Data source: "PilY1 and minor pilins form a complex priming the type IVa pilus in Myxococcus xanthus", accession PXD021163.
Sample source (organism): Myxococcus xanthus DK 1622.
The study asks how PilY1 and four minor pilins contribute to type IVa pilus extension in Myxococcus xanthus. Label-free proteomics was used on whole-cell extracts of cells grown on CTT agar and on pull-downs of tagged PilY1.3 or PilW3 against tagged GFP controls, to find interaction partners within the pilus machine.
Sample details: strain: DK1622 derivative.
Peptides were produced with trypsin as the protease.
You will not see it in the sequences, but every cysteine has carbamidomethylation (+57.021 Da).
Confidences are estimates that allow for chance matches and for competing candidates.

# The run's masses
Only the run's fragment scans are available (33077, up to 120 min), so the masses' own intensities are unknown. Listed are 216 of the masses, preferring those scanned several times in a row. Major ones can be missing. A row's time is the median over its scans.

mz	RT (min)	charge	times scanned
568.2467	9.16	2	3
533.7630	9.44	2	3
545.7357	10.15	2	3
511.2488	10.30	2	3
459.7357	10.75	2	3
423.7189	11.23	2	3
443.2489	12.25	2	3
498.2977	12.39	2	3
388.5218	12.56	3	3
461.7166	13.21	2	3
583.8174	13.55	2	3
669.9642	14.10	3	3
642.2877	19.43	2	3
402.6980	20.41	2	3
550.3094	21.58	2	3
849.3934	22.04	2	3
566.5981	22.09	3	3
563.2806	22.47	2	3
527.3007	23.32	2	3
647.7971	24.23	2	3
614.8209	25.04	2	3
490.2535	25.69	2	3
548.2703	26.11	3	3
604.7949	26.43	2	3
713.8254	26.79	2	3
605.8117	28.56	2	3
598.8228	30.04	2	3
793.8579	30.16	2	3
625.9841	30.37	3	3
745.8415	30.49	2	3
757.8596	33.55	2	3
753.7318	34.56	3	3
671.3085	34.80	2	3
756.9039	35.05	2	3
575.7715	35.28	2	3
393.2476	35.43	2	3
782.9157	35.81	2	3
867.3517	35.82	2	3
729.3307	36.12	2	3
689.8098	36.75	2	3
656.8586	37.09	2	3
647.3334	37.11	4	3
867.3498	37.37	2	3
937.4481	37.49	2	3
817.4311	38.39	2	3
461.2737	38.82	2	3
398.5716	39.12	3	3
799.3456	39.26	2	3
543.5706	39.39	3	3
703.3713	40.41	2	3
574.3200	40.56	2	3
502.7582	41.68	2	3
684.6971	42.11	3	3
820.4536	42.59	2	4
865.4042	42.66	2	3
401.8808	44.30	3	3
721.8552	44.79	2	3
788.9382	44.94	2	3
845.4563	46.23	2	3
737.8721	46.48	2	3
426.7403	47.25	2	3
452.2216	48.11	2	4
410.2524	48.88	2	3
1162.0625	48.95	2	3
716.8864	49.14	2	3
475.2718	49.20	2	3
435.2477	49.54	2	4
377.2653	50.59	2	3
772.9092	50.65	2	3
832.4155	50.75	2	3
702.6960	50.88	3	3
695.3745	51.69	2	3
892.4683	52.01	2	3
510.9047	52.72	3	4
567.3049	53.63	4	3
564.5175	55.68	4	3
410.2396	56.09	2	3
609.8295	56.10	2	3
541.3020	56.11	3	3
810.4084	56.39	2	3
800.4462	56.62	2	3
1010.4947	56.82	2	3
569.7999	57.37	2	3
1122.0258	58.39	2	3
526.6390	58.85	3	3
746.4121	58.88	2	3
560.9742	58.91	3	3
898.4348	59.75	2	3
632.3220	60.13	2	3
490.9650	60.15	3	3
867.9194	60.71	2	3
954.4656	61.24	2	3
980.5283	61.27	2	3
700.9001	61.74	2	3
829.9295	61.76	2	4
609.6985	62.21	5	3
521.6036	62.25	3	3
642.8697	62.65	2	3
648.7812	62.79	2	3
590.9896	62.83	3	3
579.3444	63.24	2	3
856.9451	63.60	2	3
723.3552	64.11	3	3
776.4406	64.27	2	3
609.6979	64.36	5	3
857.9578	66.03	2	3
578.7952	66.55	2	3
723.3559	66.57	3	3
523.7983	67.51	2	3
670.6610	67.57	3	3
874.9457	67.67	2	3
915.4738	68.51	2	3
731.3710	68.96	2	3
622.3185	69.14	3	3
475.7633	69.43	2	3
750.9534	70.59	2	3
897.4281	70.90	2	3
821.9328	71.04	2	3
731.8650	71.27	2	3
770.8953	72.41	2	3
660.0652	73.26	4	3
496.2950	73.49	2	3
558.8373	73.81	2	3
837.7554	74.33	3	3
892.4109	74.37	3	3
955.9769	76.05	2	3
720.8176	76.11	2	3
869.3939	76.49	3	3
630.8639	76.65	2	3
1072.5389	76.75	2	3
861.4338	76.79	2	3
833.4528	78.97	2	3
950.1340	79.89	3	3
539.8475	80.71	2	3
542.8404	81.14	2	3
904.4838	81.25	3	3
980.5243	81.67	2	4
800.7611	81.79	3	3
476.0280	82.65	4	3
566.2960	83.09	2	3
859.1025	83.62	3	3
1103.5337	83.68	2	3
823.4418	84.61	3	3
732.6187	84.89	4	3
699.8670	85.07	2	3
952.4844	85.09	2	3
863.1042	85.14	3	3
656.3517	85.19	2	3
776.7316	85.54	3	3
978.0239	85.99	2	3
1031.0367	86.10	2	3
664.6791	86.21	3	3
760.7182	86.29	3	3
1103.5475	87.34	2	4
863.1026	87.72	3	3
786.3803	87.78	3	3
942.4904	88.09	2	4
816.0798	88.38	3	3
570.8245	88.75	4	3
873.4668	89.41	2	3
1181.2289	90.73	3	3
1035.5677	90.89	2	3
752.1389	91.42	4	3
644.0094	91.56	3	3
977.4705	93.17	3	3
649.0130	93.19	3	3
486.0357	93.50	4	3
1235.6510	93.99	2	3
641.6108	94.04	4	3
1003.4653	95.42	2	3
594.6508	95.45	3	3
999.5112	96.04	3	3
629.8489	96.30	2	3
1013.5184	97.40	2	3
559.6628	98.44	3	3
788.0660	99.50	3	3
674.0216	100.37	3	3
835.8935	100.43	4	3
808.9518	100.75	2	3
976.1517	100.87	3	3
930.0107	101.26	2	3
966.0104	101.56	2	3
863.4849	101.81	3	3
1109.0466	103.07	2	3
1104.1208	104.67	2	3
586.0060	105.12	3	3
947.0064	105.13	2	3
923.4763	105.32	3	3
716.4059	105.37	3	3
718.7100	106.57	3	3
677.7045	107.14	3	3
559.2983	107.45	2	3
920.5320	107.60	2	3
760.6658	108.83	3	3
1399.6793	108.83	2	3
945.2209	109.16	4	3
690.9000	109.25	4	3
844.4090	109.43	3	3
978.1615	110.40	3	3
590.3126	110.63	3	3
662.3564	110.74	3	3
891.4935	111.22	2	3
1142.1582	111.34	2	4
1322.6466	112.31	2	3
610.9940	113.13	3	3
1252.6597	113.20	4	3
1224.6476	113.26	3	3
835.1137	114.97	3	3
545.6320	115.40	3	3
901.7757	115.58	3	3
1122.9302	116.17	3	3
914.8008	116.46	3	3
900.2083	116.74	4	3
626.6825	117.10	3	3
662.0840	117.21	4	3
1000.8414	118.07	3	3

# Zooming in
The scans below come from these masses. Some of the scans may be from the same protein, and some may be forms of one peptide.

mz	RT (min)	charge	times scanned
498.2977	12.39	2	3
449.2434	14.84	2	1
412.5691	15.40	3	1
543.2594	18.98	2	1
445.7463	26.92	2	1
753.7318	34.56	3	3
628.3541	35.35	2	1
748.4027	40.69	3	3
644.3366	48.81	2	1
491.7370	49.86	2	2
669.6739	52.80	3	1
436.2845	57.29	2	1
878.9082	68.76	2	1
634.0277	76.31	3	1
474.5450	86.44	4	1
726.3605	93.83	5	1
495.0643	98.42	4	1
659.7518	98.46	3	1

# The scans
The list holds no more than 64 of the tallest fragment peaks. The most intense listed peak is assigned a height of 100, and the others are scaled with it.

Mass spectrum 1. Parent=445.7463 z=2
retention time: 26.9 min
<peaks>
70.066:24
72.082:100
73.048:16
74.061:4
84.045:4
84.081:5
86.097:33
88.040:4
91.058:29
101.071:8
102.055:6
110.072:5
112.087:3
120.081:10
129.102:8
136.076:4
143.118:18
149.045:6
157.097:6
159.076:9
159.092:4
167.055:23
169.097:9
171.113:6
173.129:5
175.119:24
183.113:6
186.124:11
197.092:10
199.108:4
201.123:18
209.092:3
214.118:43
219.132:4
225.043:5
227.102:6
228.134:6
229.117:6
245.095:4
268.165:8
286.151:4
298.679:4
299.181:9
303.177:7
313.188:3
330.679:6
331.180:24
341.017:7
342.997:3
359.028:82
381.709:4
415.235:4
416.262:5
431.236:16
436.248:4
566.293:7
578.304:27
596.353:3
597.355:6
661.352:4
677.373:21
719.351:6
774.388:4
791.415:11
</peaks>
Leading candidate: VNVFQQR
Probability: 99%
Source protein: Twitching mobility protein (pilT, Q1DAU3)
Peak labels:
<peaks>
70.066:24 (n/a)
72.082:100 (imm V)
73.048:16 (n/a)
74.061:4 (n/a)
84.045:4 (imm Q-NH3)
84.081:5 (n/a)
86.097:33 (n/a)
88.040:4 (n/a)
91.058:29 (n/a)
101.071:8 (imm Q)
102.055:6 (n/a)
110.072:5 (n/a)
112.087:3 (imm R-NH3)
120.081:10 (imm F)
129.102:8 (n/a)
136.076:4 (n/a)
143.118:18 (n/a)
149.045:6 (n/a)
157.097:6 (n/a)
159.076:9 (n/a)
159.092:4 (n/a)
167.055:23 (n/a)
169.097:9 (n/a)
171.113:6 (n/a)
173.129:5 (n/a)
175.119:24 (y1)
183.113:6 (n/a)
186.124:11 (a2)
197.092:10 (b2-NH3)
199.108:4 (n/a)
201.123:18 (n/a)
209.092:3 (n/a)
214.118:43 (b2)
219.132:4 (n/a)
225.043:5 (n/a)
227.102:6 (n/a)
228.134:6 (n/a)
229.117:6 (n/a)
245.095:4 (n/a)
268.165:8 (n/a)
286.151:4 (y2-NH3)
298.679:4 (n/a)
299.181:9 (n/a)
303.177:7 (y2)
313.188:3 (b3)
330.679:6 (y5-NH3(2+))
331.180:24 (n/a)
341.017:7 (n/a)
342.997:3 (n/a)
359.028:82 (n/a)
381.709:4 (n/a)
415.235:4 (n/a)
416.262:5 (n/a)
431.236:16 (y3)
436.248:4 (n/a)
566.293:7 (n/a)
578.304:27 (y4)
596.353:3 (n/a)
597.355:6 (n/a)
661.352:4 (n/a)
677.373:21 (y5)
719.351:6 (n/a)
774.388:4 (y6-NH3)
791.415:11 (y6)
</peaks>

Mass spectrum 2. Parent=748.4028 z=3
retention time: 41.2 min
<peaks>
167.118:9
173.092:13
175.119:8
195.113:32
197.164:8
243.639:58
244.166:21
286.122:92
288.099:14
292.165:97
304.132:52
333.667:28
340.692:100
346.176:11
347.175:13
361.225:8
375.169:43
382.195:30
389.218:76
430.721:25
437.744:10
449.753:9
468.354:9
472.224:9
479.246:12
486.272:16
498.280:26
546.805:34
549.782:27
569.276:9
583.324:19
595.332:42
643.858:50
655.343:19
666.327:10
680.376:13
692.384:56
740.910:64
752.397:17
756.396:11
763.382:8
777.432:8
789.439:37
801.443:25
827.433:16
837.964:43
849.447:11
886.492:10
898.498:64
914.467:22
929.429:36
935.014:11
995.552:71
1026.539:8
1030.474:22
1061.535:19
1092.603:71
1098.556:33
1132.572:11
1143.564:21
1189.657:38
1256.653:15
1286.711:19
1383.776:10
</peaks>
Leading candidate: ATMAPPPPPPPPPPPPASSSKPK
Probability: 99%
Source protein: TonB protein (MXAN_1449, Q1DCB7)
Peak labels:
<peaks>
167.118:9 (internal-PP-CO)
173.092:13 (b2)
175.119:8 (n/a)
195.113:32 (internal-PP)
197.164:8 (n/a)
243.639:58 (n/a)
244.166:21 (y2)
286.122:92 (b3-H2O)
288.099:14 (n/a)
292.165:97 (internal-PPP)
304.132:52 (b3)
333.667:28 (n/a)
340.692:100 (n/a)
346.176:11 (n/a)
347.175:13 (a4)
361.225:8 (n/a)
375.169:43 (b4)
382.195:30 (n/a)
389.218:76 (internal-PPPP)
430.721:25 (n/a)
437.744:10 (n/a)
449.753:9 (y9(2+))
468.354:9 (n/a)
472.224:9 (b5)
479.246:12 (n/a)
486.272:16 (internal-PPPPP)
498.280:26 (y10(2+))
546.805:34 (y11(2+))
549.782:27 (n/a)
569.276:9 (b6)
583.324:19 (internal-PPPPPP)
595.332:42 (y12(2+))
643.858:50 (y13(2+))
655.343:19 (n/a)
666.327:10 (b7)
680.376:13 (n/a)
692.384:56 (y14(2+))
740.910:64 (y15(2+))
752.397:17 (n/a)
756.396:11 (n/a)
763.382:8 (b8)
777.432:8 (n/a)
789.439:37 (y16(2+))
801.443:25 (y8)
827.433:16 (n/a)
837.964:43 (y17(2+))
849.447:11 (n/a)
886.492:10 (y18(2+))
898.498:64 (y9)
914.467:22 (n/a)
929.429:36 (n/a)
935.014:11 (y19(2+))
995.552:71 (y10)
1026.539:8 (n/a)
1030.474:22 (n/a)
1061.535:19 (n/a)
1092.603:71 (y11)
1098.556:33 (n/a)
1132.572:11 (n/a)
1143.564:21 (n/a)
1189.657:38 (y12)
1256.653:15 (n/a)
1286.711:19 (y13)
1383.776:10 (n/a)
</peaks>

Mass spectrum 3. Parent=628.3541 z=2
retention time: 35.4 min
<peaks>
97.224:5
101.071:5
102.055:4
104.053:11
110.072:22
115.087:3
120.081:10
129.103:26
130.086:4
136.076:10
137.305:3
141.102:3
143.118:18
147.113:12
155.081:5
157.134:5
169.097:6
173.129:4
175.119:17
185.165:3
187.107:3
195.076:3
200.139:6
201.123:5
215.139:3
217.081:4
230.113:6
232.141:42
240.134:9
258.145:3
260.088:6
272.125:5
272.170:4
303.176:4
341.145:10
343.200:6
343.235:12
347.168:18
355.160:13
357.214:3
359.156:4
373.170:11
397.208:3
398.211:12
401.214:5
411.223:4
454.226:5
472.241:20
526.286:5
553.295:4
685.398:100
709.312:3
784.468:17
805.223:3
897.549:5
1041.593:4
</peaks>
Leading candidate: VDGSLVPLKDGR
Probability: 99%
Source protein: Twitching mobility protein (pilT, Q1DAU3)
Peak labels:
<peaks>
97.224:5 (n/a)
101.071:5 (n/a)
102.055:4 (n/a)
104.053:11 (n/a)
110.072:22 (n/a)
115.087:3 (n/a)
120.081:10 (n/a)
129.103:26 (n/a)
130.086:4 (n/a)
136.076:10 (n/a)
137.305:3 (n/a)
141.102:3 (n/a)
143.118:18 (n/a)
147.113:12 (n/a)
155.081:5 (n/a)
157.134:5 (n/a)
169.097:6 (n/a)
173.129:4 (internal-SL-CO)
175.119:17 (y1)
185.165:3 (n/a)
187.107:3 (a2)
195.076:3 (n/a)
200.139:6 (n/a)
201.123:5 (internal-SL)
215.139:3 (n/a)
217.081:4 (n/a)
230.113:6 (n/a)
232.141:42 (y2)
240.134:9 (internal-GSL-H2O)
258.145:3 (internal-GSL)
260.088:6 (internal-DGS)
272.125:5 (b3)
272.170:4 (n/a)
303.176:4 (n/a)
341.145:10 (b4-H2O)
343.200:6 (y6(2+))
343.235:12 (n/a)
347.168:18 (y3)
355.160:13 (n/a)
357.214:3 (internal-LKD)
359.156:4 (b4)
373.170:11 (internal-DGSL)
397.208:3 (n/a)
398.211:12 (n/a)
401.214:5 (n/a)
411.223:4 (n/a)
454.226:5 (b5-H2O)
472.241:20 (b5)
526.286:5 (n/a)
553.295:4 (b6-H2O)
685.398:100 (y6)
709.312:3 (n/a)
784.468:17 (y7)
805.223:3 (n/a)
897.549:5 (y8)
1041.593:4 (n/a)
</peaks>

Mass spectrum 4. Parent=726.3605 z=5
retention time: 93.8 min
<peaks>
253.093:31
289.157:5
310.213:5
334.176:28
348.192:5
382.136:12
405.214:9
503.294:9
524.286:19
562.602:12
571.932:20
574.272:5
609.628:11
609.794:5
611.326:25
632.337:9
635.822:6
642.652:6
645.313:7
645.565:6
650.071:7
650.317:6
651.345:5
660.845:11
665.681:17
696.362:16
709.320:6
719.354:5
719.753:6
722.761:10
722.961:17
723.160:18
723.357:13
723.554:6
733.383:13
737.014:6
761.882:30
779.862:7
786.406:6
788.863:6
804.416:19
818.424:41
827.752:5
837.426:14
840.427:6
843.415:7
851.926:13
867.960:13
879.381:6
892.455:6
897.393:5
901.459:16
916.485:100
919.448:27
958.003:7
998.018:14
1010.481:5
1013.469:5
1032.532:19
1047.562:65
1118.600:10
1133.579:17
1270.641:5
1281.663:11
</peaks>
Leading candidate: DHETIETALHAAETGHLVMSTLHTLDATETINR
Probability: 99%
Source protein: Twitching mobility protein (pilT, Q1DAU3)
Peak labels:
<peaks>
253.093:31 (b2)
289.157:5 (n/a)
310.213:5 (n/a)
334.176:28 (n/a)
348.192:5 (n/a)
382.136:12 (b3)
405.214:9 (n/a)
503.294:9 (y4)
524.286:19 (n/a)
562.602:12 (n/a)
571.932:20 (b16(3+))
574.272:5 (b10(2+))
609.628:11 (b17(3+))
609.794:5 (b11(2+))
611.326:25 (n/a)
632.337:9 (y5)
635.822:6 (y11(2+))
642.652:6 (b18(3+))
645.313:7 (b12(2+))
645.565:6 (n/a)
650.071:7 (n/a)
650.317:6 (n/a)
651.345:5 (n/a)
660.845:11 (n/a)
665.681:17 (n/a)
696.362:16 (n/a)
709.320:6 (n/a)
719.354:5 (n/a)
719.753:6 (n/a)
722.761:10 (precursor-H2O(5+))
722.961:17 (precursor-NH3(5+))
723.160:18 (precursor-NH3(5+)+i)
723.357:13 (precursor-NH3(5+)+2i)
723.554:6 (precursor-NH3(5+)+3i)
733.383:13 (y6)
737.014:6 (n/a)
761.882:30 (n/a)
779.862:7 (b15-H2O(2+))
786.406:6 (y14(2+))
788.863:6 (b15(2+))
804.416:19 (y7)
818.424:41 (n/a)
827.752:5 (y23(3+))
837.426:14 (n/a)
840.427:6 (n/a)
843.415:7 (y15-NH3(2+))
851.926:13 (y15(2+))
867.960:13 (n/a)
879.381:6 (b8-H2O)
892.455:6 (y16-H2O(2+))
897.393:5 (b8)
901.459:16 (y16(2+))
916.485:100 (n/a)
919.448:27 (y8)
958.003:7 (y17(2+))
998.018:14 (n/a)
1010.481:5 (b9)
1013.469:5 (n/a)
1032.532:19 (y9)
1047.562:65 (n/a)
1118.600:10 (n/a)
1133.579:17 (y10)
1270.641:5 (y11)
1281.663:11 (n/a)
</peaks>
Another precursor seems to contribute: AVYAPIWEAYLR/2 at m/z 726.39, with b3 (334.176); b4 (405.214); y5 (651.345); y6 (837.426); y8 (1047.562); y9 (1118.600); y10 (1281.663)

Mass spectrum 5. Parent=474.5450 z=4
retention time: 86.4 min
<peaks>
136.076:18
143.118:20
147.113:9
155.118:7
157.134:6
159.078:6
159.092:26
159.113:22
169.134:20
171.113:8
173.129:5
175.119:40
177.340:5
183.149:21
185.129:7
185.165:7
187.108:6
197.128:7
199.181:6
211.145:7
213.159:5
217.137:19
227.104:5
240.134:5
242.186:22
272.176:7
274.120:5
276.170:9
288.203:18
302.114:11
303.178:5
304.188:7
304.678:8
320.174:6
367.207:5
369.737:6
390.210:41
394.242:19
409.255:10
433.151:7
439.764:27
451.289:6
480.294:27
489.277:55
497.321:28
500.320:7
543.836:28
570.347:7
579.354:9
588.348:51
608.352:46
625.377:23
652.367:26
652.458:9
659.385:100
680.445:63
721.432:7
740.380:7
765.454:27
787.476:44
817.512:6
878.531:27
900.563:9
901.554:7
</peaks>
Leading candidate: QVRLQLASVLKAVVSQR
Probability: 99%
Source protein: Twitching mobility protein (pilT, Q1DAU3)
Peak labels:
<peaks>
136.076:18 (n/a)
143.118:20 (internal-AV-CO)
147.113:9 (n/a)
155.118:7 (n/a)
157.134:6 (internal-LA-CO)
159.078:6 (internal-AS)
159.092:26 (n/a)
159.113:22 (internal-SV-CO)
169.134:20 (n/a)
171.113:8 (internal-AV)
173.129:5 (n/a)
175.119:40 (y1)
177.340:5 (n/a)
183.149:21 (n/a)
185.129:7 (internal-LA)
185.165:7 (internal-VL-CO)
187.108:6 (internal-SV)
197.128:7 (n/a)
199.181:6 (n/a)
211.145:7 (n/a)
213.159:5 (internal-VL)
217.137:19 (n/a)
227.104:5 (n/a)
240.134:5 (n/a)
242.186:22 (internal-LK)
272.176:7 (n/a)
274.120:5 (n/a)
276.170:9 (n/a)
288.203:18 (n/a)
302.114:11 (n/a)
303.178:5 (y2)
304.188:7 (b5-H2O(2+))
304.678:8 (b5-NH3(2+))
320.174:6 (n/a)
367.207:5 (b3-NH3)
369.737:6 (b6(2+))
390.210:41 (y3)
394.242:19 (y7(2+))
409.255:10 (n/a)
433.151:7 (n/a)
439.764:27 (b8-H2O(2+))
451.289:6 (n/a)
480.294:27 (b4-NH3)
489.277:55 (y4)
497.321:28 (b4)
500.320:7 (y9(2+))
543.836:28 (y10(2+))
570.347:7 (n/a)
579.354:9 (y11(2+))
588.348:51 (y5)
608.352:46 (b5-NH3)
625.377:23 (b5)
652.367:26 (n/a)
652.458:9 (n/a)
659.385:100 (y6)
680.445:63 (n/a)
721.432:7 (b6-NH3)
740.380:7 (n/a)
765.454:27 (n/a)
787.476:44 (y7)
817.512:6 (n/a)
878.531:27 (n/a)
900.563:9 (y8)
901.554:7 (n/a)
</peaks>

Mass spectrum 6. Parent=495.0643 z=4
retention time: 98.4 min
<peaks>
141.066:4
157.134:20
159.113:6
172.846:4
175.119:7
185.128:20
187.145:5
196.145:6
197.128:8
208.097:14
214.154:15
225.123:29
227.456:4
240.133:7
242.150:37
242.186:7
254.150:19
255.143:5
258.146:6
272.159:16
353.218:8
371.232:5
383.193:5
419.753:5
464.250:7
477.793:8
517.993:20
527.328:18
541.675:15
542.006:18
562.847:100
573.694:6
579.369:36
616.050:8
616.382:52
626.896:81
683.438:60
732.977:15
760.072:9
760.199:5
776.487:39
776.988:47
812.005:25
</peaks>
Leading candidate: LQLASVLKAVVSQRLVPR
Probability: 99%
Source protein: Twitching mobility protein (pilT, Q1DAU3)
Peak labels:
<peaks>
141.066:4 (n/a)
157.134:20 (internal-LA-CO)
159.113:6 (n/a)
172.846:4 (n/a)
175.119:7 (y1)
185.128:20 (internal-LA)
187.145:5 (n/a)
196.145:6 (n/a)
197.128:8 (internal-VP)
208.097:14 (n/a)
214.154:15 (a2)
225.123:29 (b2-NH3)
227.456:4 (n/a)
240.133:7 (internal-ASV-H2O)
242.150:37 (b2)
242.186:7 (internal-LK)
254.150:19 (internal-LAS-H2O)
255.143:5 (y2-NH3)
258.146:6 (internal-ASV)
272.159:16 (internal-LAS)
353.218:8 (n/a)
371.232:5 (n/a)
383.193:5 (n/a)
419.753:5 (y7-NH3(2+))
464.250:7 (n/a)
477.793:8 (y8(2+))
517.993:20 (y14(3+))
527.328:18 (y9(2+))
541.675:15 (y15(3+))
542.006:18 (y15(3+)+i)
562.847:100 (y10(2+))
573.694:6 (n/a)
579.369:36 (y16(3+))
616.050:8 (n/a)
616.382:52 (n/a)
626.896:81 (y11(2+))
683.438:60 (y12(2+))
732.977:15 (y13(2+))
760.072:9 (n/a)
760.199:5 (n/a)
776.487:39 (y14(2+))
776.988:47 (y14(2+)+i)
812.005:25 (y15(2+))
</peaks>

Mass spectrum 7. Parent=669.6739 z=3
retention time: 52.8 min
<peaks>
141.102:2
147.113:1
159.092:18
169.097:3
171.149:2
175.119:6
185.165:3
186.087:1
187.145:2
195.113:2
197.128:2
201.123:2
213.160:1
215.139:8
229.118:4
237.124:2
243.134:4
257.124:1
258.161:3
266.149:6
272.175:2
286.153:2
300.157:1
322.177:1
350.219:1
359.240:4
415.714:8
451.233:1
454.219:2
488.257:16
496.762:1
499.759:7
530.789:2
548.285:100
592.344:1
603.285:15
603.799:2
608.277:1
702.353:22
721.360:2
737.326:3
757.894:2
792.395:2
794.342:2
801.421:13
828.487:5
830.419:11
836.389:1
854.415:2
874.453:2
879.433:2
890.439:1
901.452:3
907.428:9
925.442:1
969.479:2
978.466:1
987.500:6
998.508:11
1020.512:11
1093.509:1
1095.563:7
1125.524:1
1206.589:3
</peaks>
Leading candidate: IDAPSHSQALWVVDGQQR
Probability: 99%
Source protein: GmrSD restriction endonucleases N-terminal domain-containing protein (MXAN_0098, Q1DG42)
Peak labels:
<peaks>
141.102:2 (n/a)
147.113:1 (n/a)
159.092:18 (imm W)
169.097:3 (n/a)
171.149:2 (n/a)
175.119:6 (y1)
185.165:3 (n/a)
186.087:1 (n/a)
187.145:2 (n/a)
195.113:2 (n/a)
197.128:2 (n/a)
201.123:2 (a2)
213.160:1 (n/a)
215.139:8 (n/a)
229.118:4 (b2)
237.124:2 (n/a)
243.134:4 (n/a)
257.124:1 (n/a)
258.161:3 (n/a)
266.149:6 (n/a)
272.175:2 (n/a)
286.153:2 (y2-NH3)
300.157:1 (b3)
322.177:1 (n/a)
350.219:1 (n/a)
359.240:4 (n/a)
415.714:8 (n/a)
451.233:1 (n/a)
454.219:2 (b9(2+))
488.257:16 (y4)
496.762:1 (n/a)
499.759:7 (n/a)
530.789:2 (n/a)
548.285:100 (n/a)
592.344:1 (n/a)
603.285:15 (y5)
603.799:2 (b11(2+))
608.277:1 (internal-PSHSQA)
702.353:22 (y6)
721.360:2 (n/a)
737.326:3 (n/a)
757.894:2 (n/a)
792.395:2 (n/a)
794.342:2 (n/a)
801.421:13 (y7)
828.487:5 (n/a)
830.419:11 (n/a)
836.389:1 (b8)
854.415:2 (n/a)
874.453:2 (n/a)
879.433:2 (a9)
890.439:1 (n/a)
901.452:3 (n/a)
907.428:9 (b9)
925.442:1 (n/a)
969.479:2 (n/a)
978.466:1 (n/a)
987.500:6 (y8)
998.508:11 (n/a)
1020.512:11 (b10)
1093.509:1 (n/a)
1095.563:7 (n/a)
1125.524:1 (n/a)
1206.589:3 (b11)
</peaks>

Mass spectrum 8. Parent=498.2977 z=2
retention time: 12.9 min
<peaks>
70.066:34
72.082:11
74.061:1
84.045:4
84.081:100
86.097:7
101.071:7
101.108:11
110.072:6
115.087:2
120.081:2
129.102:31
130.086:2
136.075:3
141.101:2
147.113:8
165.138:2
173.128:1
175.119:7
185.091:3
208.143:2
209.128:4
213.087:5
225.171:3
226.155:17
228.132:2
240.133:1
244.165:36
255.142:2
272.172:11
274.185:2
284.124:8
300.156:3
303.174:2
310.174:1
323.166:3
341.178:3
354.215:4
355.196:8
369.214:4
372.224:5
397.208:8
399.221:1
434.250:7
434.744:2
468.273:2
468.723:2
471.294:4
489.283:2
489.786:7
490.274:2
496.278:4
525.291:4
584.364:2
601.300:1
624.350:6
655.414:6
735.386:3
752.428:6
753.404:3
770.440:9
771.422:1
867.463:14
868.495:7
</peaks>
Leading candidate: KPDAIVQPK
Probability: 99%
Source protein: TonB protein (MXAN_1449, Q1DCB7)
Peak labels:
<peaks>
70.066:34 (imm P)
72.082:11 (imm V)
74.061:1 (n/a)
84.045:4 (imm Q-NH3)
84.081:100 (imm K-NH3)
86.097:7 (imm L/I)
101.071:7 (imm Q)
101.108:11 (a1)
110.072:6 (n/a)
115.087:2 (n/a)
120.081:2 (n/a)
129.102:31 (y1-H2O)
130.086:2 (y1-NH3)
136.075:3 (n/a)
141.101:2 (n/a)
147.113:8 (y1)
165.138:2 (n/a)
173.128:1 (n/a)
175.119:7 (n/a)
185.091:3 (internal-PD-CO)
208.143:2 (b2-H2O)
209.128:4 (b2-NH3)
213.087:5 (internal-PD)
225.171:3 (n/a)
226.155:17 (b2)
228.132:2 (internal-VQ)
240.133:1 (n/a)
244.165:36 (y2)
255.142:2 (n/a)
272.172:11 (n/a)
274.185:2 (n/a)
284.124:8 (internal-PDA)
300.156:3 (internal-DAI)
303.174:2 (n/a)
310.174:1 (n/a)
323.166:3 (n/a)
341.178:3 (b3)
354.215:4 (y3-H2O)
355.196:8 (y3-NH3)
369.214:4 (n/a)
372.224:5 (y3)
397.208:8 (internal-PDAI)
399.221:1 (internal-DAIV)
434.250:7 (y8(2+))
434.744:2 (n/a)
468.273:2 (n/a)
468.723:2 (n/a)
471.294:4 (y4)
489.283:2 (n/a)
489.786:7 (precursor-NH3(2+))
490.274:2 (n/a)
496.278:4 (internal-PDAIV)
525.291:4 (n/a)
584.364:2 (n/a)
601.300:1 (n/a)
624.350:6 (n/a)
655.414:6 (y6)
735.386:3 (n/a)
752.428:6 (b7)
753.404:3 (n/a)
770.440:9 (y7)
771.422:1 (n/a)
867.463:14 (n/a)
868.495:7 (n/a)
</peaks>

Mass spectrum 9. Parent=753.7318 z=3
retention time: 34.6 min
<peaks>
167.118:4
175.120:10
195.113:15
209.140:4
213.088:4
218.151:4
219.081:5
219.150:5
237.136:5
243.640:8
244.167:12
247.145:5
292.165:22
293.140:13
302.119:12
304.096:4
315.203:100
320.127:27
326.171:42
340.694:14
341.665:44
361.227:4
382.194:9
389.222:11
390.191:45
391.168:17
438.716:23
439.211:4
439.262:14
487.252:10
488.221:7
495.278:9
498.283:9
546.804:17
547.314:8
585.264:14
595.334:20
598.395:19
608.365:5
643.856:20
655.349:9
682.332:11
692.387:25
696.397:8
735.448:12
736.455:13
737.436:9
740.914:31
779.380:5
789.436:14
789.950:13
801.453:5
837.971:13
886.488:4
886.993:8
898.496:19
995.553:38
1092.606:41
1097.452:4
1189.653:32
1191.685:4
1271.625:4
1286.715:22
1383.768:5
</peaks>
Compared with scan 2, the neutral mass is about 15.99 Da heavier. The peaks in common include that scan's y12(2+), y13, y13(2+), y14(2+), y15(2+), y16(2+), y17(2+) and y18(2+). Moved by the same mass: that scan's b3 to 320.127, b5 to 488.221, b6 to 585.264, b8 to 779.380.
Leading candidate: ATM(ox)APPPPPPPPPPPPASSSKPK
Probability: 99%
Source protein: TonB protein (MXAN_1449, Q1DCB7)
Peak labels:
<peaks>
167.118:4 (internal-PP-CO)
175.120:10 (n/a)
195.113:15 (internal-PP)
209.140:4 (n/a)
213.088:4 (n/a)
218.151:4 (n/a)
219.081:5 (internal-M(ox)A)
219.150:5 (n/a)
237.136:5 (n/a)
243.640:8 (n/a)
244.167:12 (y2)
247.145:5 (n/a)
292.165:22 (internal-PPP)
293.140:13 (n/a)
302.119:12 (b3-H2O)
304.096:4 (n/a)
315.203:100 (n/a)
320.127:27 (b3)
326.171:42 (n/a)
340.694:14 (n/a)
341.665:44 (n/a)
361.227:4 (n/a)
382.194:9 (n/a)
389.222:11 (internal-PPPP)
390.191:45 (n/a)
391.168:17 (b4)
438.716:23 (n/a)
439.211:4 (n/a)
439.262:14 (n/a)
487.252:10 (n/a)
488.221:7 (b5)
495.278:9 (n/a)
498.283:9 (y10(2+))
546.804:17 (y11(2+))
547.314:8 (n/a)
585.264:14 (b6)
595.334:20 (y12(2+))
598.395:19 (n/a)
608.365:5 (n/a)
643.856:20 (y13(2+))
655.349:9 (n/a)
682.332:11 (b7)
692.387:25 (y14(2+))
696.397:8 (n/a)
735.448:12 (n/a)
736.455:13 (n/a)
737.436:9 (n/a)
740.914:31 (y15(2+))
779.380:5 (b8)
789.436:14 (y16(2+))
789.950:13 (n/a)
801.453:5 (y8)
837.971:13 (y17(2+))
886.488:4 (y18(2+))
886.993:8 (y18(2+)+i)
898.496:19 (y9)
995.553:38 (y10)
1092.606:41 (y11)
1097.452:4 (n/a)
1189.653:32 (y12)
1191.685:4 (n/a)
1271.625:4 (n/a)
1286.715:22 (y13)
1383.768:5 (y14)
</peaks>

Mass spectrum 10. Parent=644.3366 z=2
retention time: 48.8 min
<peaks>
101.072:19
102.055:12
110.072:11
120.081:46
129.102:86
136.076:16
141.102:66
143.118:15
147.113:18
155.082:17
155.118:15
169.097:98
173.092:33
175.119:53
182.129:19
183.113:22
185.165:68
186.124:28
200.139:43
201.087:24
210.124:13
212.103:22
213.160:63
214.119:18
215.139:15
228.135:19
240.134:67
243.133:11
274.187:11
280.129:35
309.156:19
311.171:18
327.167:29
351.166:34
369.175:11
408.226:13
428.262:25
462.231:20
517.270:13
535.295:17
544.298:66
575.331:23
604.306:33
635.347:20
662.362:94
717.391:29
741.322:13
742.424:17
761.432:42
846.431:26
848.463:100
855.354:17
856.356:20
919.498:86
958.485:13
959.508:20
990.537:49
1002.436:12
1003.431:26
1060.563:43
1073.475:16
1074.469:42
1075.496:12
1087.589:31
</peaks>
Leading candidate: EAPAASVSFGPVR
Probability: 99%
Source protein: GmrSD restriction endonucleases N-terminal domain-containing protein (MXAN_0098, Q1DG42)
Peak labels:
<peaks>
101.072:19 (n/a)
102.055:12 (a1)
110.072:11 (n/a)
120.081:46 (imm F)
129.102:86 (n/a)
136.076:16 (n/a)
141.102:66 (n/a)
143.118:15 (n/a)
147.113:18 (n/a)
155.082:17 (n/a)
155.118:15 (n/a)
169.097:98 (n/a)
173.092:33 (a2)
175.119:53 (y1)
182.129:19 (n/a)
183.113:22 (n/a)
185.165:68 (n/a)
186.124:28 (n/a)
200.139:43 (n/a)
201.087:24 (b2)
210.124:13 (n/a)
212.103:22 (n/a)
213.160:63 (n/a)
214.119:18 (n/a)
215.139:15 (n/a)
228.135:19 (n/a)
240.134:67 (internal-APA)
243.133:11 (n/a)
274.187:11 (y2)
280.129:35 (b3-H2O)
309.156:19 (n/a)
311.171:18 (internal-APAA)
327.167:29 (internal-PAAS)
351.166:34 (b4-H2O)
369.175:11 (b4)
408.226:13 (n/a)
428.262:25 (y4)
462.231:20 (n/a)
517.270:13 (n/a)
535.295:17 (y11-H2O(2+))
544.298:66 (y11(2+))
575.331:23 (y5)
604.306:33 (n/a)
635.347:20 (n/a)
662.362:94 (y6)
717.391:29 (n/a)
741.322:13 (n/a)
742.424:17 (n/a)
761.432:42 (y7)
846.431:26 (n/a)
848.463:100 (y8)
855.354:17 (n/a)
856.356:20 (n/a)
919.498:86 (y9)
958.485:13 (n/a)
959.508:20 (n/a)
990.537:49 (y10)
1002.436:12 (n/a)
1003.431:26 (n/a)
1060.563:43 (n/a)
1073.475:16 (n/a)
1074.469:42 (n/a)
1075.496:12 (n/a)
1087.589:31 (y11)
</peaks>

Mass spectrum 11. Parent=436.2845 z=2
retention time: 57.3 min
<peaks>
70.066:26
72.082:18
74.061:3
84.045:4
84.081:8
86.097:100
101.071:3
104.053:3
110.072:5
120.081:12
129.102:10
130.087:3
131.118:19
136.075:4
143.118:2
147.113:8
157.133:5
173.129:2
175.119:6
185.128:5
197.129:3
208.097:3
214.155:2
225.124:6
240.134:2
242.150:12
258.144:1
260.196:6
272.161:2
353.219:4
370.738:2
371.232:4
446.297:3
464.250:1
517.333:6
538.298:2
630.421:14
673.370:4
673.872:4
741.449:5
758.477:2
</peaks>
Leading candidate: LQLASVLK
Probability: 99%
Source protein: Twitching mobility protein (pilT, Q1DAU3)
Peak labels:
<peaks>
70.066:26 (n/a)
72.082:18 (imm V)
74.061:3 (n/a)
84.045:4 (imm Q-NH3)
84.081:8 (imm K-NH3)
86.097:100 (imm L/I)
101.071:3 (imm Q)
104.053:3 (n/a)
110.072:5 (n/a)
120.081:12 (n/a)
129.102:10 (y1-H2O)
130.087:3 (y1-NH3)
131.118:19 (n/a)
136.075:4 (n/a)
143.118:2 (n/a)
147.113:8 (y1)
157.133:5 (internal-LA-CO)
173.129:2 (n/a)
175.119:6 (n/a)
185.128:5 (internal-LA)
197.129:3 (n/a)
208.097:3 (n/a)
214.155:2 (a2)
225.124:6 (b2-NH3)
240.134:2 (internal-ASV-H2O)
242.150:12 (b2)
258.144:1 (internal-ASV)
260.196:6 (y2)
272.161:2 (internal-LAS)
353.219:4 (n/a)
370.738:2 (y7-H2O(2+))
371.232:4 (y7-NH3(2+))
446.297:3 (y4)
464.250:1 (n/a)
517.333:6 (y5)
538.298:2 (n/a)
630.421:14 (y6)
673.370:4 (n/a)
673.872:4 (n/a)
741.449:5 (y7-NH3)
758.477:2 (y7)
</peaks>

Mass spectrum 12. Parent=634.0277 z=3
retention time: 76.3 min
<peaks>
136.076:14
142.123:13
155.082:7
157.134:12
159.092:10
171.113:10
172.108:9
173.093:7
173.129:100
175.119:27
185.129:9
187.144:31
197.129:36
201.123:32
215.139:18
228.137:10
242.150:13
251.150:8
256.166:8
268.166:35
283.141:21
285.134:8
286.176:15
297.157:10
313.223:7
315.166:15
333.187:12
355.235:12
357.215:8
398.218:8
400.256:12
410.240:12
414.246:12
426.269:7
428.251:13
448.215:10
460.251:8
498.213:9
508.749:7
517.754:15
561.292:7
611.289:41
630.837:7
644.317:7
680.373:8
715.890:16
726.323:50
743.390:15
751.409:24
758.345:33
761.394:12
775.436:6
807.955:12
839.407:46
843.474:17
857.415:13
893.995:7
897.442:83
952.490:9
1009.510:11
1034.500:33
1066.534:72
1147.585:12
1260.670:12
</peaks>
Leading candidate: ITALAAVLLHPEQEPAAR
Probability: 99%
Source protein: GmrSD restriction endonucleases N-terminal domain-containing protein (MXAN_0098, Q1DG42)
Peak labels:
<peaks>
136.076:14 (n/a)
142.123:13 (n/a)
155.082:7 (n/a)
157.134:12 (n/a)
159.092:10 (n/a)
171.113:10 (n/a)
172.108:9 (n/a)
173.093:7 (n/a)
173.129:100 (n/a)
175.119:27 (y1)
185.129:9 (n/a)
187.144:31 (a2)
197.129:36 (b2-H2O)
201.123:32 (n/a)
215.139:18 (b2)
228.137:10 (n/a)
242.150:13 (internal-AAV)
251.150:8 (n/a)
256.166:8 (internal-ALA)
268.166:35 (b3-H2O)
283.141:21 (n/a)
285.134:8 (n/a)
286.176:15 (b3)
297.157:10 (n/a)
313.223:7 (n/a)
315.166:15 (n/a)
333.187:12 (n/a)
355.235:12 (internal-LAAV)
357.215:8 (internal-TALA)
398.218:8 (n/a)
400.256:12 (n/a)
410.240:12 (n/a)
414.246:12 (y4)
426.269:7 (n/a)
428.251:13 (n/a)
448.215:10 (n/a)
460.251:8 (n/a)
498.213:9 (n/a)
508.749:7 (y9-H2O(2+))
517.754:15 (y9(2+))
561.292:7 (n/a)
611.289:41 (n/a)
630.837:7 (y11(2+))
644.317:7 (n/a)
680.373:8 (y12(2+))
715.890:16 (y13(2+))
726.323:50 (n/a)
743.390:15 (n/a)
751.409:24 (y14(2+))
758.345:33 (n/a)
761.394:12 (n/a)
775.436:6 (n/a)
807.955:12 (y15(2+))
839.407:46 (n/a)
843.474:17 (y16(2+))
857.415:13 (n/a)
893.995:7 (y17(2+))
897.442:83 (y8)
952.490:9 (n/a)
1009.510:11 (n/a)
1034.500:33 (y9)
1066.534:72 (n/a)
1147.585:12 (y10)
1260.670:12 (y11)
</peaks>
Another precursor seems to contribute: SLGGLIDLCYR/2 at m/z 633.83, with b2 (201.123); b4 (315.166); b5 (428.251); y3 (498.213); y5 (726.323); y6 (839.407); y7 (952.490); y8 (1009.510); y9 (1066.534)

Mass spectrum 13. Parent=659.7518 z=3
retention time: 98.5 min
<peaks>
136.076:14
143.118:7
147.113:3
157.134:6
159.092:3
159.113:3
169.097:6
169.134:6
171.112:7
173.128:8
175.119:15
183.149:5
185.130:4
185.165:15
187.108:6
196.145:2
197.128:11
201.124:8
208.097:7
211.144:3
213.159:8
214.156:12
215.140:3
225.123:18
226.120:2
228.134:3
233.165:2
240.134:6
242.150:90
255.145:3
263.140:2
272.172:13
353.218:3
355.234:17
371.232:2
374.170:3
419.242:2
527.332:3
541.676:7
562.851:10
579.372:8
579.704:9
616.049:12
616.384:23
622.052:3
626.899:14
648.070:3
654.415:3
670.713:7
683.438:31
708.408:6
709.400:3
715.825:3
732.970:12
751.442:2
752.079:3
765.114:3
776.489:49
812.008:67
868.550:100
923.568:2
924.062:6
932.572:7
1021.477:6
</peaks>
The same neutral mass as scan 6, in a different charge state and at about the same time. Recurring here: scan 6's y10(2+), y11(2+), y12(2+), y13(2+), y14(2+), y15(2+), y15(3+) and y16(3+).
Leading candidate: LQLASVLKAVVSQRLVPR
Probability: 99%
Source protein: Twitching mobility protein (pilT, Q1DAU3)
Peak labels:
<peaks>
136.076:14 (n/a)
143.118:7 (internal-AV-CO)
147.113:3 (n/a)
157.134:6 (internal-LA-CO)
159.092:3 (n/a)
159.113:3 (internal-SV-CO)
169.097:6 (internal-SV-H2O)
169.134:6 (internal-VP-CO)
171.112:7 (internal-AV)
173.128:8 (n/a)
175.119:15 (y1)
183.149:5 (n/a)
185.130:4 (internal-LA)
185.165:15 (internal-VL-CO)
187.108:6 (internal-SV)
196.145:2 (n/a)
197.128:11 (internal-VP)
201.124:8 (n/a)
208.097:7 (n/a)
211.144:3 (n/a)
213.159:8 (internal-VL)
214.156:12 (a2)
215.140:3 (n/a)
225.123:18 (b2-NH3)
226.120:2 (n/a)
228.134:3 (n/a)
233.165:2 (n/a)
240.134:6 (n/a)
242.150:90 (b2)
255.145:3 (y2-NH3)
263.140:2 (n/a)
272.172:13 (y2)
353.218:3 (n/a)
355.234:17 (b3)
371.232:2 (internal-LASV)
374.170:3 (n/a)
419.242:2 (n/a)
527.332:3 (y9(2+))
541.676:7 (y15(3+))
562.851:10 (y10(2+))
579.372:8 (y16(3+))
579.704:9 (y16(3+)+i)
616.049:12 (n/a)
616.384:23 (n/a)
622.052:3 (y17(3+))
626.899:14 (y11(2+))
648.070:3 (n/a)
654.415:3 (n/a)
670.713:7 (n/a)
683.438:31 (y12(2+))
708.408:6 (n/a)
709.400:3 (n/a)
715.825:3 (n/a)
732.970:12 (y13(2+))
751.442:2 (n/a)
752.079:3 (n/a)
765.114:3 (n/a)
776.489:49 (y14(2+))
812.008:67 (y15(2+))
868.550:100 (y16(2+))
923.568:2 (y17-H2O(2+))
924.062:6 (y17-NH3(2+))
932.572:7 (y17(2+))
1021.477:6 (n/a)
</peaks>

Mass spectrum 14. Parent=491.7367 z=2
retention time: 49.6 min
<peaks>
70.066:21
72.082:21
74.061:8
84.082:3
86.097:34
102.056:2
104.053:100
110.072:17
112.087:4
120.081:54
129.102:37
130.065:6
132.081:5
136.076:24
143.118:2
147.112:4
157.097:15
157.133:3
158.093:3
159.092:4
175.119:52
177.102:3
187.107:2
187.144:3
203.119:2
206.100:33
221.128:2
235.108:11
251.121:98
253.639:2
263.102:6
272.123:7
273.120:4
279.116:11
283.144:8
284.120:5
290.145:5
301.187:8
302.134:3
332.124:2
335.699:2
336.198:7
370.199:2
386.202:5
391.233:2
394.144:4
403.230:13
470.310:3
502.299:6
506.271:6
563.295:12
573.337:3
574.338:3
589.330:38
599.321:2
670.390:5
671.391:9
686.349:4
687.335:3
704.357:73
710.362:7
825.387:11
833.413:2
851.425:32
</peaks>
Leading candidate: MFDSVLDR
Probability: 99%
Source protein: TonB protein (MXAN_1449, Q1DCB7)
Peak labels:
<peaks>
70.066:21 (n/a)
72.082:21 (imm V)
74.061:8 (n/a)
84.082:3 (n/a)
86.097:34 (imm L/I)
102.056:2 (n/a)
104.053:100 (imm M)
110.072:17 (n/a)
112.087:4 (imm R-NH3)
120.081:54 (imm F)
129.102:37 (n/a)
130.065:6 (n/a)
132.081:5 (n/a)
136.076:24 (n/a)
143.118:2 (n/a)
147.112:4 (n/a)
157.097:15 (n/a)
157.133:3 (n/a)
158.093:3 (y1-NH3)
159.092:4 (n/a)
175.119:52 (y1)
177.102:3 (n/a)
187.107:2 (internal-SV)
187.144:3 (n/a)
203.119:2 (n/a)
206.100:33 (n/a)
221.128:2 (n/a)
235.108:11 (internal-FD-CO)
251.121:98 (a2)
253.639:2 (n/a)
263.102:6 (internal-FD)
272.123:7 (n/a)
273.120:4 (y2-NH3)
279.116:11 (b2)
283.144:8 (n/a)
284.120:5 (n/a)
290.145:5 (y2)
301.187:8 (n/a)
302.134:3 (internal-DSV)
332.124:2 (n/a)
335.699:2 (n/a)
336.198:7 (n/a)
370.199:2 (n/a)
386.202:5 (y3-NH3)
391.233:2 (n/a)
394.144:4 (b3)
403.230:13 (y3)
470.310:3 (n/a)
502.299:6 (y4)
506.271:6 (n/a)
563.295:12 (n/a)
573.337:3 (n/a)
574.338:3 (n/a)
589.330:38 (y5)
599.321:2 (n/a)
670.390:5 (n/a)
671.391:9 (n/a)
686.349:4 (y6-H2O)
687.335:3 (y6-NH3)
704.357:73 (y6)
710.362:7 (n/a)
825.387:11 (n/a)
833.413:2 (y7-H2O)
851.425:32 (y7)
</peaks>

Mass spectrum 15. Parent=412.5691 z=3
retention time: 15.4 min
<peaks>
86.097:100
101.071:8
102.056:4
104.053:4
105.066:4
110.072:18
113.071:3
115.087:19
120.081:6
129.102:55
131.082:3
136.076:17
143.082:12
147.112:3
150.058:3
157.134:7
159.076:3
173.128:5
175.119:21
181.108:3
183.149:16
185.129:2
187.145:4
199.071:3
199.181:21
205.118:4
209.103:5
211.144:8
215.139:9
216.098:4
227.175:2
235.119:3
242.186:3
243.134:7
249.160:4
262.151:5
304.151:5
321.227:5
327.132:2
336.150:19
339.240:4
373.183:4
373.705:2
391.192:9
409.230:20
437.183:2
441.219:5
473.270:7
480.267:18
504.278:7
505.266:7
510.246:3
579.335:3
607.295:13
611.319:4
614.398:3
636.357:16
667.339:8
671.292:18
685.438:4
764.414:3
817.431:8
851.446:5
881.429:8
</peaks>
Leading candidate: IIKPLPHM(ox)DR
Probability: 99%
Source protein: TonB protein (MXAN_1449, Q1DCB7)
Peak labels:
<peaks>
86.097:100 (imm L/I)
101.071:8 (n/a)
102.056:4 (n/a)
104.053:4 (imm M)
105.066:4 (n/a)
110.072:18 (imm H)
113.071:3 (n/a)
115.087:19 (n/a)
120.081:6 (n/a)
129.102:55 (n/a)
131.082:3 (n/a)
136.076:17 (n/a)
143.082:12 (n/a)
147.112:3 (n/a)
150.058:3 (n/a)
157.134:7 (n/a)
159.076:3 (n/a)
173.128:5 (n/a)
175.119:21 (y1)
181.108:3 (n/a)
183.149:16 (n/a)
185.129:2 (n/a)
187.145:4 (n/a)
199.071:3 (n/a)
199.181:21 (a2)
205.118:4 (n/a)
209.103:5 (n/a)
211.144:8 (n/a)
215.139:9 (n/a)
216.098:4 (n/a)
227.175:2 (b2)
235.119:3 (n/a)
242.186:3 (n/a)
243.134:7 (n/a)
249.160:4 (n/a)
262.151:5 (n/a)
304.151:5 (y5-CH4SO(2+))
321.227:5 (n/a)
327.132:2 (n/a)
336.150:19 (y5(2+))
339.240:4 (internal-IKP)
373.183:4 (y3-CH4SO)
373.705:2 (n/a)
391.192:9 (n/a)
409.230:20 (n/a)
437.183:2 (y3)
441.219:5 (y7(2+))
473.270:7 (y8-CH4SO(2+))
480.267:18 (n/a)
504.278:7 (n/a)
505.266:7 (y8(2+))
510.246:3 (n/a)
579.335:3 (n/a)
607.295:13 (y5-CH4SO)
611.319:4 (n/a)
614.398:3 (n/a)
636.357:16 (n/a)
667.339:8 (n/a)
671.292:18 (y5)
685.438:4 (n/a)
764.414:3 (n/a)
817.431:8 (y7-CH4SO)
851.446:5 (n/a)
881.429:8 (y7)
</peaks>
Another precursor seems to contribute: AALESQGVAPHR/3 at m/z 412.55, with b2 (143.082); y3 (409.230); y4 (480.267); y5 (579.335); y6 (636.357); y7 (764.414); y8 (851.446)

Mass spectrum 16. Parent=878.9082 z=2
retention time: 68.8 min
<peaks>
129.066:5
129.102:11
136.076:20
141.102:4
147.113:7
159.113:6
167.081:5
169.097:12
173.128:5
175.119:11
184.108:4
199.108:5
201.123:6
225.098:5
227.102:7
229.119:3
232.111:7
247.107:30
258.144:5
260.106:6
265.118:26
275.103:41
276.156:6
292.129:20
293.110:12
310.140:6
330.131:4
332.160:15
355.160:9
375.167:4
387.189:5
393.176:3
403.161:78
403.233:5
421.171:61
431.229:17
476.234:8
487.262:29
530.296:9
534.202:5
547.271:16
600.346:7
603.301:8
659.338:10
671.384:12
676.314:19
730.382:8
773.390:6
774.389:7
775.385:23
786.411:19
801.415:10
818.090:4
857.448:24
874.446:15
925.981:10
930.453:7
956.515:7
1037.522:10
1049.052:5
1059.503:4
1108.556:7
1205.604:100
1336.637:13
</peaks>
Leading candidate: EYQMPAYVVEAAEEK
Probability: 99%
Source protein: GmrSD restriction endonucleases N-terminal domain-containing protein (MXAN_0098, Q1DG42)
Peak labels:
<peaks>
129.066:5 (n/a)
129.102:11 (y1-H2O)
136.076:20 (imm Y)
141.102:4 (internal-PA-CO)
147.113:7 (y1)
159.113:6 (n/a)
167.081:5 (n/a)
169.097:12 (internal-PA)
173.128:5 (n/a)
175.119:11 (n/a)
184.108:4 (n/a)
199.108:5 (n/a)
201.123:6 (internal-VE-CO)
225.098:5 (n/a)
227.102:7 (n/a)
229.119:3 (internal-VE)
232.111:7 (internal-QM-CO)
247.107:30 (n/a)
258.144:5 (y2-H2O)
260.106:6 (internal-QM)
265.118:26 (a2)
275.103:41 (b2-H2O)
276.156:6 (y2)
292.129:20 (internal-YQ)
293.110:12 (b2)
310.140:6 (n/a)
330.131:4 (internal-AEE)
332.160:15 (internal-PAY)
355.160:9 (n/a)
375.167:4 (n/a)
387.189:5 (y3-H2O)
393.176:3 (a3)
403.161:78 (b3-H2O)
403.233:5 (n/a)
421.171:61 (b3)
431.229:17 (internal-PAYV)
476.234:8 (y4)
487.262:29 (n/a)
530.296:9 (internal-PAYVV)
534.202:5 (b4-H2O)
547.271:16 (y5)
600.346:7 (n/a)
603.301:8 (y11(2+))
659.338:10 (internal-PAYVVE)
671.384:12 (n/a)
676.314:19 (y6)
730.382:8 (n/a)
773.390:6 (n/a)
774.389:7 (n/a)
775.385:23 (y7)
786.411:19 (n/a)
801.415:10 (n/a)
818.090:4 (n/a)
857.448:24 (n/a)
874.446:15 (y8)
925.981:10 (n/a)
930.453:7 (n/a)
956.515:7 (n/a)
1037.522:10 (y9)
1049.052:5 (n/a)
1059.503:4 (n/a)
1108.556:7 (y10)
1205.604:100 (y11)
1336.637:13 (y12)
</peaks>

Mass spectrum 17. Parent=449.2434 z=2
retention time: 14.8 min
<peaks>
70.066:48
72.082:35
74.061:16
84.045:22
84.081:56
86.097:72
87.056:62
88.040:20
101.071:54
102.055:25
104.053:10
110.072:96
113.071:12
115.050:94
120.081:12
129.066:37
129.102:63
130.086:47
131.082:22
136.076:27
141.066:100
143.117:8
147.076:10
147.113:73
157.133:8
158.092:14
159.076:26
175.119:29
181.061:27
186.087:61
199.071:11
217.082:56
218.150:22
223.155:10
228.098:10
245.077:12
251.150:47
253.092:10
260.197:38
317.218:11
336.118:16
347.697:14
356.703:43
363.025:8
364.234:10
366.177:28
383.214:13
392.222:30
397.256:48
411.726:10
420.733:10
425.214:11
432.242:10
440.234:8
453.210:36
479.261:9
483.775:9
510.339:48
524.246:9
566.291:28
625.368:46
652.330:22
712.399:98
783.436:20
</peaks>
Leading candidate: GGASDIHLK
Probability: 99%
Source protein: Twitching mobility protein (pilT, Q1DAU3)
Peak labels:
<peaks>
70.066:48 (n/a)
72.082:35 (n/a)
74.061:16 (n/a)
84.045:22 (n/a)
84.081:56 (imm K-NH3)
86.097:72 (imm L/I)
87.056:62 (a2)
88.040:20 (imm D)
101.071:54 (internal-GA-CO)
102.055:25 (n/a)
104.053:10 (n/a)
110.072:96 (imm H)
113.071:12 (n/a)
115.050:94 (b2)
120.081:12 (n/a)
129.066:37 (internal-GA)
129.102:63 (y1-H2O)
130.086:47 (y1-NH3)
131.082:22 (internal-AS-CO)
136.076:27 (n/a)
141.066:100 (internal-AS-H2O)
143.117:8 (n/a)
147.076:10 (n/a)
147.113:73 (y1)
157.133:8 (n/a)
158.092:14 (a3)
159.076:26 (internal-AS)
175.119:29 (n/a)
181.061:27 (n/a)
186.087:61 (b3)
199.071:11 (n/a)
217.082:56 (n/a)
218.150:22 (n/a)
223.155:10 (internal-IH-CO)
228.098:10 (n/a)
245.077:12 (n/a)
251.150:47 (internal-IH)
253.092:10 (n/a)
260.197:38 (y2)
317.218:11 (n/a)
336.118:16 (n/a)
347.697:14 (y6-H2O(2+))
356.703:43 (y6(2+))
363.025:8 (n/a)
364.234:10 (internal-IHL)
366.177:28 (internal-DIH)
383.214:13 (y7-H2O(2+))
392.222:30 (y7(2+))
397.256:48 (y3)
411.726:10 (y8-H2O(2+))
420.733:10 (y8(2+))
425.214:11 (n/a)
432.242:10 (n/a)
440.234:8 (precursor-H2O(2+))
453.210:36 (internal-SDIH)
479.261:9 (internal-DIHL)
483.775:9 (n/a)
510.339:48 (y4)
524.246:9 (n/a)
566.291:28 (n/a)
625.368:46 (y5)
652.330:22 (n/a)
712.399:98 (y6)
783.436:20 (y7)
</peaks>

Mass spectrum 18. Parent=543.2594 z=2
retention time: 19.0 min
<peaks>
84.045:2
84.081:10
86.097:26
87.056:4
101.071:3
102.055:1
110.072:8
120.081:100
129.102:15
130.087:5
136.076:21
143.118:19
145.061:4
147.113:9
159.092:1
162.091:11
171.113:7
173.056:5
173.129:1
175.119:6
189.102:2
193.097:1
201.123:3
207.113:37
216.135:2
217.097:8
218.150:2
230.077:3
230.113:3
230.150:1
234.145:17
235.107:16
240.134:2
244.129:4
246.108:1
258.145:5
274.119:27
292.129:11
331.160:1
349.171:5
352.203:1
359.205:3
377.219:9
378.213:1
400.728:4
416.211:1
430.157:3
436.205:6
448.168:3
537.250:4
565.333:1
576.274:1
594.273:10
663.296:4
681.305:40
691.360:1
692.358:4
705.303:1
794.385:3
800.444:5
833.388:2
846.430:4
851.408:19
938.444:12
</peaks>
Leading candidate: FSGISGTSDSK
Probability: 99%
Source protein: Twitching mobility protein (pilT, Q1DAU3)
Peak labels:
<peaks>
84.045:2 (n/a)
84.081:10 (imm K-NH3)
86.097:26 (imm L/I)
87.056:4 (n/a)
101.071:3 (n/a)
102.055:1 (n/a)
110.072:8 (n/a)
120.081:100 (imm F)
129.102:15 (y1-H2O)
130.087:5 (y1-NH3)
136.076:21 (n/a)
143.118:19 (internal-GI-CO)
145.061:4 (internal-SG)
147.113:9 (y1)
159.092:1 (n/a)
162.091:11 (n/a)
171.113:7 (internal-GI)
173.056:5 (n/a)
173.129:1 (internal-IS-CO)
175.119:6 (n/a)
189.102:2 (n/a)
193.097:1 (n/a)
201.123:3 (internal-IS)
207.113:37 (a2)
216.135:2 (y2-H2O)
217.097:8 (b2-H2O)
218.150:2 (n/a)
230.077:3 (n/a)
230.113:3 (n/a)
230.150:1 (n/a)
234.145:17 (y2)
235.107:16 (b2)
240.134:2 (internal-SGI-H2O)
244.129:4 (n/a)
246.108:1 (internal-SGT)
258.145:5 (internal-SGI)
274.119:27 (b3-H2O)
292.129:11 (b3)
331.160:1 (y3-H2O)
349.171:5 (y3)
352.203:1 (n/a)
359.205:3 (n/a)
377.219:9 (n/a)
378.213:1 (n/a)
400.728:4 (n/a)
416.211:1 (n/a)
430.157:3 (n/a)
436.205:6 (y4)
448.168:3 (n/a)
537.250:4 (y5)
565.333:1 (n/a)
576.274:1 (n/a)
594.273:10 (y6)
663.296:4 (y7-H2O)
681.305:40 (y7)
691.360:1 (n/a)
692.358:4 (n/a)
705.303:1 (n/a)
794.385:3 (y8)
800.444:5 (n/a)
833.388:2 (y9-H2O)
846.430:4 (n/a)
851.408:19 (y9)
938.444:12 (y10)
</peaks>

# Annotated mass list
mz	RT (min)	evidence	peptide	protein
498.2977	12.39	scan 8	KPDAIVQPK	TonB protein (Q1DCB7)
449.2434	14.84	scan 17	GGASDIHLK	pilT
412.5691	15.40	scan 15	IIKPLPHM(ox)DR	TonB protein (Q1DCB7)
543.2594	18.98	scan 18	FSGISGTSDSK	pilT
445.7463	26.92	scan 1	VNVFQQR	pilT
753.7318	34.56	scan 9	ATM(ox)APPPPPPPPPPPPASSSKPK	TonB protein (Q1DCB7)
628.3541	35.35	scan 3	VDGSLVPLKDGR	pilT
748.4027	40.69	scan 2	ATMAPPPPPPPPPPPPASSSKPK	TonB protein (Q1DCB7)
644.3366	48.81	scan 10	EAPAASVSFGPVR	GmrSD restriction endonucleases N-terminal domain-containing protein (Q1DG42)
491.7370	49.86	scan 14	MFDSVLDR	TonB protein (Q1DCB7)
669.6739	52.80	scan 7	IDAPSHSQALWVVDGQQR	GmrSD restriction endonucleases N-terminal domain-containing protein (Q1DG42)
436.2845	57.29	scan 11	LQLASVLK	pilT
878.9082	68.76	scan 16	EYQMPAYVVEAAEEK	GmrSD restriction endonucleases N-terminal domain-containing protein (Q1DG42)
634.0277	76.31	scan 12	ITALAAVLLHPEQEPAAR	GmrSD restriction endonucleases N-terminal domain-containing protein (Q1DG42)
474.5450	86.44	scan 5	QVRLQLASVLKAVVSQR	pilT
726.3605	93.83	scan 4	DHETIETALHAAETGHLVMSTLHTLDATETINR	pilT
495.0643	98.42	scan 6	LQLASVLKAVVSQRLVPR	pilT
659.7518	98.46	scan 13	LQLASVLKAVVSQRLVPR	pilT

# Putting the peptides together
- Scans 1, 3, 4, 5, 6, 11, 13, 17 and 18: 8 peptides of Twitching mobility protein (pilT, Q1DAU3). These scans cover residues 36-44, 53-64, 107-113, 231-263, 275-295 and 375-385 of its 491 residues.
- Scans 2, 8, 9, 14 and 15: 4 peptides of TonB protein (MXAN_1449, Q1DCB7). These scans cover residues 1-8, 55-77, 85-93 and 206-215 of its 250 residues.
- Scans 7, 10, 12 and 16: 4 peptides of GmrSD restriction endonucleases N-terminal domain-containing protein (MXAN_0098, Q1DG42). These scans cover residues 66-114 and 182-196 of its 557 residues.